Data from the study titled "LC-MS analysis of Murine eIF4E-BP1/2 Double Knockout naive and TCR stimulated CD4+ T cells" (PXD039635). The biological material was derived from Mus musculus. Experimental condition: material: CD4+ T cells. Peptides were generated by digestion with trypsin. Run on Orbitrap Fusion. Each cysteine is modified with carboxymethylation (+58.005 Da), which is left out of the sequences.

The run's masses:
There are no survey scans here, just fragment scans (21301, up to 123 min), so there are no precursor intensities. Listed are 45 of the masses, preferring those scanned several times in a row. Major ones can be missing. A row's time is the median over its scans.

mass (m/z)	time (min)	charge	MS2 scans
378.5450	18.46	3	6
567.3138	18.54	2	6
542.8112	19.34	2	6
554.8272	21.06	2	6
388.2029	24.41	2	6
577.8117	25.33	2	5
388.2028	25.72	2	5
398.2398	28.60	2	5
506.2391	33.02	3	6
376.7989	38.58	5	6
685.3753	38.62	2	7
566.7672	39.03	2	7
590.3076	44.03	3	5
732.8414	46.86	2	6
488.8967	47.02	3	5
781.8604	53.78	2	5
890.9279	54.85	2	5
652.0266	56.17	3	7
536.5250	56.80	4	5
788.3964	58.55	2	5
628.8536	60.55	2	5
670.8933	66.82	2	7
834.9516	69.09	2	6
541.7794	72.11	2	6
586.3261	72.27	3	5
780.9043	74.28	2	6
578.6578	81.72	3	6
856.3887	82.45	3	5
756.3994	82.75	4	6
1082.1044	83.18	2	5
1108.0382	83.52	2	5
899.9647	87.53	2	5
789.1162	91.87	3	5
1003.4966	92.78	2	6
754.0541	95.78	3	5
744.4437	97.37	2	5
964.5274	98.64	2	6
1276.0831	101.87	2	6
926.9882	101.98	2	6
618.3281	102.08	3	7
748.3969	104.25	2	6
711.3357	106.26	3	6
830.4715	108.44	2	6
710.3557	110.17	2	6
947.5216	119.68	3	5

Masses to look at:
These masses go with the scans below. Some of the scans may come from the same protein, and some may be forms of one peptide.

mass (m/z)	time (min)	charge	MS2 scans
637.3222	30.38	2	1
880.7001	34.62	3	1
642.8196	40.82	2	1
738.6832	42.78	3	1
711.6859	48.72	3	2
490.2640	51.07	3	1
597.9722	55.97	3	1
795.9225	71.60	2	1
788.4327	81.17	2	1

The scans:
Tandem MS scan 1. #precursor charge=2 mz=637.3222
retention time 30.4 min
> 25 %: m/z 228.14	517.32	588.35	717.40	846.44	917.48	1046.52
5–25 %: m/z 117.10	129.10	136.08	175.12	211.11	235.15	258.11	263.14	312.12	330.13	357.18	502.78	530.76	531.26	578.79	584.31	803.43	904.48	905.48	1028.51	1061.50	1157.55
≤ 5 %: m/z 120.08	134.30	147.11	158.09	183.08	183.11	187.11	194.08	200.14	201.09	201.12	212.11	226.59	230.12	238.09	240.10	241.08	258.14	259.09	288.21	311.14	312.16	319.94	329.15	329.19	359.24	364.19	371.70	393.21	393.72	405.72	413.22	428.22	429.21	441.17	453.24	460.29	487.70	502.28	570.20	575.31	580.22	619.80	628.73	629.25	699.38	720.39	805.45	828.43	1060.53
Best candidate: VQEAEEAGTALR [0.99]
What each peak is: 158.09 is y1-NH3 | 175.12 is y1 | 183.08 is int(EA-H2O) | 200.14 is a2 | 201.09 is int(EA) | 211.11 is b2-NH3 | 228.14 is b2 | 230.12 is int(AGT) | 240.10 is int(QE-H2O) | 241.08 is int(EE-H2O) | 258.11 is int(QE) | 259.09 is int(EE) | 288.21 is y2 | 311.14 is int(QEA-H2O) | 312.12 is int(EAE-H2O) | 329.15 is int(QEA) | 330.13 is int(EAE) | 357.18 is b3 | 359.24 is y3 | 428.22 is b4 | 460.29 is y4 | 517.32 is y5 | 578.79 is y11-H2O++ | 588.35 is y6 | 699.38 is y7-H2O | 717.40 is y7 | 828.43 is y8-H2O | 846.44 is y8 | 917.48 is y9 | 1028.51 is y10-H2O | 1046.52 is y10 | 1157.55 is y11-NH3

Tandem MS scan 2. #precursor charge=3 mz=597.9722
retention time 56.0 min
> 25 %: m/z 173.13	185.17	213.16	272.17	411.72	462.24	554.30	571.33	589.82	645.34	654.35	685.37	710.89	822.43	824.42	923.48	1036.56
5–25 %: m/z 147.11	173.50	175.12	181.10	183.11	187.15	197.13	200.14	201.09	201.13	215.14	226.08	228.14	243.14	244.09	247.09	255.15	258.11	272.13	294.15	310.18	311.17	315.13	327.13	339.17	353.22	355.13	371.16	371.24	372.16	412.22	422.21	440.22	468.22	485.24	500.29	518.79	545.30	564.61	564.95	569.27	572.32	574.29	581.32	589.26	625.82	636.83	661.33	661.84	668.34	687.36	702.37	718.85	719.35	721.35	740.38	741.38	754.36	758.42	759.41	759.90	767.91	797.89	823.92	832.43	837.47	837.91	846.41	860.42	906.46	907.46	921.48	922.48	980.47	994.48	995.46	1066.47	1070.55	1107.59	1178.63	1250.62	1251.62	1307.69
Best candidate: GAENLEAALTHNAEVPR [0.99]
What each peak is: 175.12 is y1 | 187.15 is int(LT-CO) | 197.13 is int(VP) | 200.14 is int(NL-CO) | 201.09 is int(AE) | 215.14 is int(LT) | 226.08 is int(EN-H2O) | 228.14 is int(NL) | 243.14 is int(LE) | 244.09 is int(EN) | 255.15 is y2-NH3 | 258.11 is b3 | 272.13 is int(EAA) | 272.17 is y2 | 315.13 is int(AEN) | 355.13 is b4-NH3 | 371.24 is y3 | 372.16 is b4 | 411.72 is y7++ | 462.24 is y8++ | 468.22 is b5-NH3 | 485.24 is b5 | 500.29 is y4 | 518.79 is y9++ | 545.30 is y10-H2O++ | 554.30 is y10++ | 571.33 is y5 | 589.82 is y11++ | 645.34 is y12-H2O++ | 654.35 is y12++ | 668.34 is y6-NH3 | 685.37 is y6 | 702.37 is y13-NH3++ | 710.89 is y13++ | 767.91 is y14++ | 822.43 is y7 | 823.92 is y15-NH3++ | 832.43 is y15++ | 906.46 is y8-NH3 | 923.48 is y8 | 1036.56 is y9 | 1107.59 is y10 | 1178.63 is y11 | 1307.69 is y12

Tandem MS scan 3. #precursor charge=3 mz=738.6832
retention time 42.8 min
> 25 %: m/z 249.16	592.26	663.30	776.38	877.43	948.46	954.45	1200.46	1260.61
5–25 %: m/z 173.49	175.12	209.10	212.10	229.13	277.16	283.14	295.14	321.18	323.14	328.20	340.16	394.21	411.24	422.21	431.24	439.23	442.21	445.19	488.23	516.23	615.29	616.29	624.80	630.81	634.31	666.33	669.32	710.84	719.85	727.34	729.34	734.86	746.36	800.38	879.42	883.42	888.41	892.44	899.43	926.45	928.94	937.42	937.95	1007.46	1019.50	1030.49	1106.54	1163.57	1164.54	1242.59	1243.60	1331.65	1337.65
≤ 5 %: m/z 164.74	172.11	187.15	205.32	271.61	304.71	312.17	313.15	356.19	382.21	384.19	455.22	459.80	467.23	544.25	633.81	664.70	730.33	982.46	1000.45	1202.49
Best candidate: GPGQVSGYHAPGSAATLACGGAAR [0.99]
What each peak is: 175.12 is y1 | 209.10 is int(HA) | 212.10 is b3 | 229.13 is y2-NH3 | 283.14 is int(PGQ) | 312.17 is a4 | 313.15 is int(APGS) | 323.14 is b4-NH3 | 340.16 is b4 | 382.21 is int(PGQV) | 384.19 is int(PGSAA) | 411.24 is a5 | 422.21 is b5-NH3 | 431.24 is y5 | 439.23 is b5 | 442.21 is b9++ | 445.19 is int(SGYH) | 592.26 is y6 | 624.80 is b14-H2O++ | 630.81 is y14++ | 633.81 is b14++ | 663.30 is y7 | 666.33 is y15++ | 669.32 is b15++ | 710.84 is b16-H2O++ | 719.85 is b16++ | 729.34 is b8-NH3 | 734.86 is y16++ | 746.36 is b8 | 776.38 is y8 | 877.43 is y9 | 879.42 is y19-H2O++ | 883.42 is b9 | 888.41 is y19++ | 926.45 is a10 | 928.94 is y20-H2O++ | 937.42 is b10-NH3 | 937.95 is y20++ | 948.46 is y10 | 954.45 is b10 | 1019.50 is y11 | 1030.49 is y22++ | 1106.54 is y12 | 1163.57 is y13 | 1242.59 is y14-H2O | 1243.60 is y14-NH3 | 1260.61 is y14 | 1331.65 is y15 | 1337.65 is b15

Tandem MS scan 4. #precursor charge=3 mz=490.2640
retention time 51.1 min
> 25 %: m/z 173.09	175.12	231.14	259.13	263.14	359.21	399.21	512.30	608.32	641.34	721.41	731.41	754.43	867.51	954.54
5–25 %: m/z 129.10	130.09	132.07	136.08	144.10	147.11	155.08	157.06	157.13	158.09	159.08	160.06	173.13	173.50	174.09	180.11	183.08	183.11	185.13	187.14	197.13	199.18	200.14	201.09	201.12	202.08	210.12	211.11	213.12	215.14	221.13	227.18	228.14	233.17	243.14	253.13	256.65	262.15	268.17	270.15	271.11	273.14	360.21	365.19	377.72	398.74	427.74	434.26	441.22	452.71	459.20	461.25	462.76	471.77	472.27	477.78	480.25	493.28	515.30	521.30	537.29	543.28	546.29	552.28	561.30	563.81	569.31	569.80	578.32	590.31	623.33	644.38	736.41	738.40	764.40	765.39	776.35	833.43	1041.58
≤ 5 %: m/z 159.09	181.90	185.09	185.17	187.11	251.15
Best candidate: EAINSSLLEIHSR [0.99]
What each peak is: 158.09 is y1-NH3 | 173.09 is a2 | 175.12 is y1 | 183.08 is b2-H2O | 201.09 is b2 | 256.65 is y4++ | 262.15 is y2 | 377.72 is y6++ | 399.21 is y3 | 434.26 is y7++ | 477.78 is y8++ | 512.30 is y4 | 521.30 is y9++ | 569.31 is y10-H2O++ | 569.80 is y10-NH3++ | 578.32 is y10++ | 623.33 is y5-H2O | 641.34 is y5 | 736.41 is y6-H2O | 754.43 is y6 | 867.51 is y7 | 954.54 is y8 | 1041.58 is y9

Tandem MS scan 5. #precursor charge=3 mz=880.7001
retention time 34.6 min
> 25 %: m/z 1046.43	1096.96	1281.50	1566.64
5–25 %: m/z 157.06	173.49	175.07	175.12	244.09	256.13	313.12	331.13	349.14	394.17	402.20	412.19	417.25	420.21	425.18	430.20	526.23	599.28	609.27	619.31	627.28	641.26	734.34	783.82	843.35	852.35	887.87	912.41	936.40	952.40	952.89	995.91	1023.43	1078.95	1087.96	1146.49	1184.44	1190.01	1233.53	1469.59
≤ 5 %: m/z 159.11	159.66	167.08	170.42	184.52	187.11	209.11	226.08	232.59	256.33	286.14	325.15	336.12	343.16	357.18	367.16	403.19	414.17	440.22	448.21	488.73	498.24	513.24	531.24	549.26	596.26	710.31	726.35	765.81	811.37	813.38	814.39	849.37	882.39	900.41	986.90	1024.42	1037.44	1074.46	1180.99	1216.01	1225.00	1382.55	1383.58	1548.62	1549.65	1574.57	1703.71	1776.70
Best candidate: SSSSVTTSEAHPSTPCSSDDSDLER [0.99]
What each peak is: 157.06 is b2-H2O | 159.11 is int(SV-CO) | 175.07 is b2 | 175.12 is y1 | 187.11 is int(SV) | 209.11 is int(AH) | 244.09 is b3-H2O | 286.14 is int(PST) | 331.13 is b4-H2O | 349.14 is b4 | 417.25 is y3 | 420.21 is a5 | 425.18 is y7++ | 430.20 is b5-H2O | 448.21 is b5 | 531.24 is b6-H2O | 549.26 is b6 | 619.31 is y5 | 641.26 is y11++ | 734.34 is y6 | 783.82 is y14++ | 843.35 is y15-H2O++ | 849.37 is y7 | 852.35 is y15++ | 887.87 is y16++ | 936.40 is y8 | 952.40 is y17++ | 986.90 is y18-H2O++ | 995.91 is y18++ | 1023.43 is y9 | 1046.43 is y19++ | 1087.96 is y20-H2O++ | 1096.96 is y20++ | 1146.49 is y21++ | 1184.44 is y10 | 1190.01 is y22++ | 1225.00 is y23-NH3++ | 1233.53 is y23++ | 1281.50 is y11 | 1382.55 is y12 | 1469.59 is y13 | 1548.62 is y14-H2O | 1566.64 is y14 | 1703.71 is y15

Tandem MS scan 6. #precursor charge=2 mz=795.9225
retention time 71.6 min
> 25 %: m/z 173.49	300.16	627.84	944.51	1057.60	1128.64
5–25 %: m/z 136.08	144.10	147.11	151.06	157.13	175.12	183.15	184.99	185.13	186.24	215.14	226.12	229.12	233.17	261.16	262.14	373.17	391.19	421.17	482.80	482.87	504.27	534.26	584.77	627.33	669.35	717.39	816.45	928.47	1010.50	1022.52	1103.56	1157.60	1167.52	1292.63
Best candidate: ALDYALQVNVIEDK [0.99]
What each peak is: 136.08 is immonium Y | 147.11 is y1 | 157.13 is a2 | 185.13 is b2 | 229.12 is int(LD) | 262.14 is y2 | 300.16 is b3 | 373.17 is y3-H2O | 504.27 is y4 | 534.26 is b5 | 717.39 is y6 | 816.45 is y7 | 944.51 is y8 | 1057.60 is y9 | 1128.64 is y10

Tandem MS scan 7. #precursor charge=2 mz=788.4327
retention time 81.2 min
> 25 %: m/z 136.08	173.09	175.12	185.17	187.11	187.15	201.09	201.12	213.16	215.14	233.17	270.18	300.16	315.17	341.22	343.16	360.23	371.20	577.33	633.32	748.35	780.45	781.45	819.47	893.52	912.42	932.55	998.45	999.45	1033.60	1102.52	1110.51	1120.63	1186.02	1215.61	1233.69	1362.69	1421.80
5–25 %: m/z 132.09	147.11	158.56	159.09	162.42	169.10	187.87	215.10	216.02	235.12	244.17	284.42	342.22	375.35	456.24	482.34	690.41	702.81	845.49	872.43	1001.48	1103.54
Best candidate: DVQLSTIELSITTR [0.99]
What each peak is: 175.12 is y1 | 187.11 is a2 | 215.10 is b2 | 315.17 is a3 | 341.22 is int(VQL) | 343.16 is b3 | 456.24 is b4 | 577.33 is y5 | 690.41 is y6 | 819.47 is y7 | 932.55 is y8 | 1033.60 is y9 | 1120.63 is y10 | 1233.69 is y11

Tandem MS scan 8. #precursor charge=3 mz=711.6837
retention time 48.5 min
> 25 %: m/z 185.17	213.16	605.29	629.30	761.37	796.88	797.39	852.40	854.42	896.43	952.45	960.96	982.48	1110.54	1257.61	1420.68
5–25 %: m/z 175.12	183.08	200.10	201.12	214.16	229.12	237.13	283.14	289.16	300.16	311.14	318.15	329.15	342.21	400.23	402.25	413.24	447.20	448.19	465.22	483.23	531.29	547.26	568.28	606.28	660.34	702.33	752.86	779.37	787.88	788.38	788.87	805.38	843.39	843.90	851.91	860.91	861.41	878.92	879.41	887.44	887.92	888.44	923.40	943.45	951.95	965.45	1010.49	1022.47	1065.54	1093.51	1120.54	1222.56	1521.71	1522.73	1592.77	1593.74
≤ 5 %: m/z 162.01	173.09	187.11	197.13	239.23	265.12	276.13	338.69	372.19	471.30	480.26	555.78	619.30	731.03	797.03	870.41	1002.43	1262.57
Best candidate: LVEAQATYFQQGHEELNR [0.99]
What each peak is: 173.09 is int(AT) | 175.12 is y1 | 185.17 is a2 | 200.10 is int(AQ) | 201.12 is int(VE-CO) | 213.16 is b2 | 229.12 is int(VE) | 237.13 is int(TY-CO) | 265.12 is int(TY) | 289.16 is y2 | 300.16 is int(VEA) | 311.14 is int(EAQ-H2O) | 329.15 is int(EAQ) | 342.21 is b3 | 372.19 is int(AQAT) | 402.25 is y3 | 413.24 is b4 | 483.23 is y8-NH3++ | 531.29 is y4 | 547.26 is y9-NH3++ | 629.30 is y10++ | 660.34 is y5 | 702.33 is y11-NH3++ | 761.37 is y12++ | 787.88 is y13-H2O++ | 796.88 is y13++ | 797.39 is y6 | 851.91 is y14-H2O++ | 852.40 is y14-NH3++ | 854.42 is y7 | 860.91 is y14++ | 861.41 is y14++ isotope | 887.92 is y15-NH3++ | 896.43 is y15++ | 951.95 is y16-H2O++ | 952.45 is y16-NH3++ | 960.96 is y16++ | 965.45 is y8-NH3 | 982.48 is y8 | 1010.49 is y17++ | 1093.51 is y9-NH3 | 1110.54 is y9 | 1257.61 is y10 | 1420.68 is y11 | 1521.71 is y12 | 1522.73 is y12 isotope | 1592.77 is y13

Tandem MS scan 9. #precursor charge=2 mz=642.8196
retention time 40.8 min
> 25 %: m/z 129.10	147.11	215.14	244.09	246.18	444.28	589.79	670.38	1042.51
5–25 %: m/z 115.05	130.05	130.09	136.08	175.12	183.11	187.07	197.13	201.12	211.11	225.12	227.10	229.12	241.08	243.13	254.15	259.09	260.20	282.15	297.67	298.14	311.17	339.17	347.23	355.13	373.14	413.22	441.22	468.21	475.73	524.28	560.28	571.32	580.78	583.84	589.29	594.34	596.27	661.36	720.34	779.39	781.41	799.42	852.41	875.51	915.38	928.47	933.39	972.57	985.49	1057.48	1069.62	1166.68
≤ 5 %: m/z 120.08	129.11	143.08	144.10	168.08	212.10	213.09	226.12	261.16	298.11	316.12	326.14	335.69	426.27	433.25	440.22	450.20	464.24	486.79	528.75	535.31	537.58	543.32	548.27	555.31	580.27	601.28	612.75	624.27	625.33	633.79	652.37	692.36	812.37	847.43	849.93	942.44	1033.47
Best candidate: ELGGEEPEPSLK [0.99]
What each peak is: 115.05 is int(GG) | 129.10 is y1-H2O | 130.09 is y1-NH3 | 147.11 is y1 | 183.11 is int(SL-H2O) | 187.07 is int(GE) | 201.12 is int(SL) | 215.14 is a2 | 225.12 is b2-H2O | 227.10 is int(EP) | 241.08 is int(EE-H2O) | 243.13 is b2 | 244.09 is int(GGE) | 259.09 is int(EE) | 260.20 is y2 | 282.15 is b3-H2O | 316.12 is int(GEE) | 335.69 is y6++ | 339.17 is b4-H2O | 347.23 is y3 | 373.14 is int(GGEE) | 426.27 is y4-H2O | 444.28 is y4 | 468.21 is b5-H2O | 524.28 is int(PEPSL) | 555.31 is y5-H2O | 652.37 is y6-H2O | 670.38 is y6 | 781.41 is y7-H2O | 799.42 is y7 | 928.47 is y8 | 985.49 is y9 | 1042.51 is y10

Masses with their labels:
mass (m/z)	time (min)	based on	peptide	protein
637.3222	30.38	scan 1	VQEAEEAGTALR	Acap1
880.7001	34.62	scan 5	SSSSVTTSEAHPSTPCSSDDSDLER	Vasp
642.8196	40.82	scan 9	ELGGEEPEPSLK	Acap1
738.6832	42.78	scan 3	GPGQVSGYHAPGSAATLACGGAAR	Acap1
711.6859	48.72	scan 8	LVEAQATYFQQGHEELNR	Acap1
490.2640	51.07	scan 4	EAINSSLLEIHSR	Rin3
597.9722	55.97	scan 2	GAENLEAALTHNAEVPR	Acap1
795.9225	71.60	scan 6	ALDYALQVNVIEDK	Acap1
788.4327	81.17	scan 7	DVQLSTIELSITTR	Agk

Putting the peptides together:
- Scans 1, 2, 3, 6, 8 and 9: 6 peptides of Arf-GAP with coiled-coil, ANK repeat and PH domain-containing protein 1 (Acap1, Q8K2H4). These scans cover residues 130-146, 149-160, 170-183, 195-212, 249-260 and 374-397 of its 740 residues.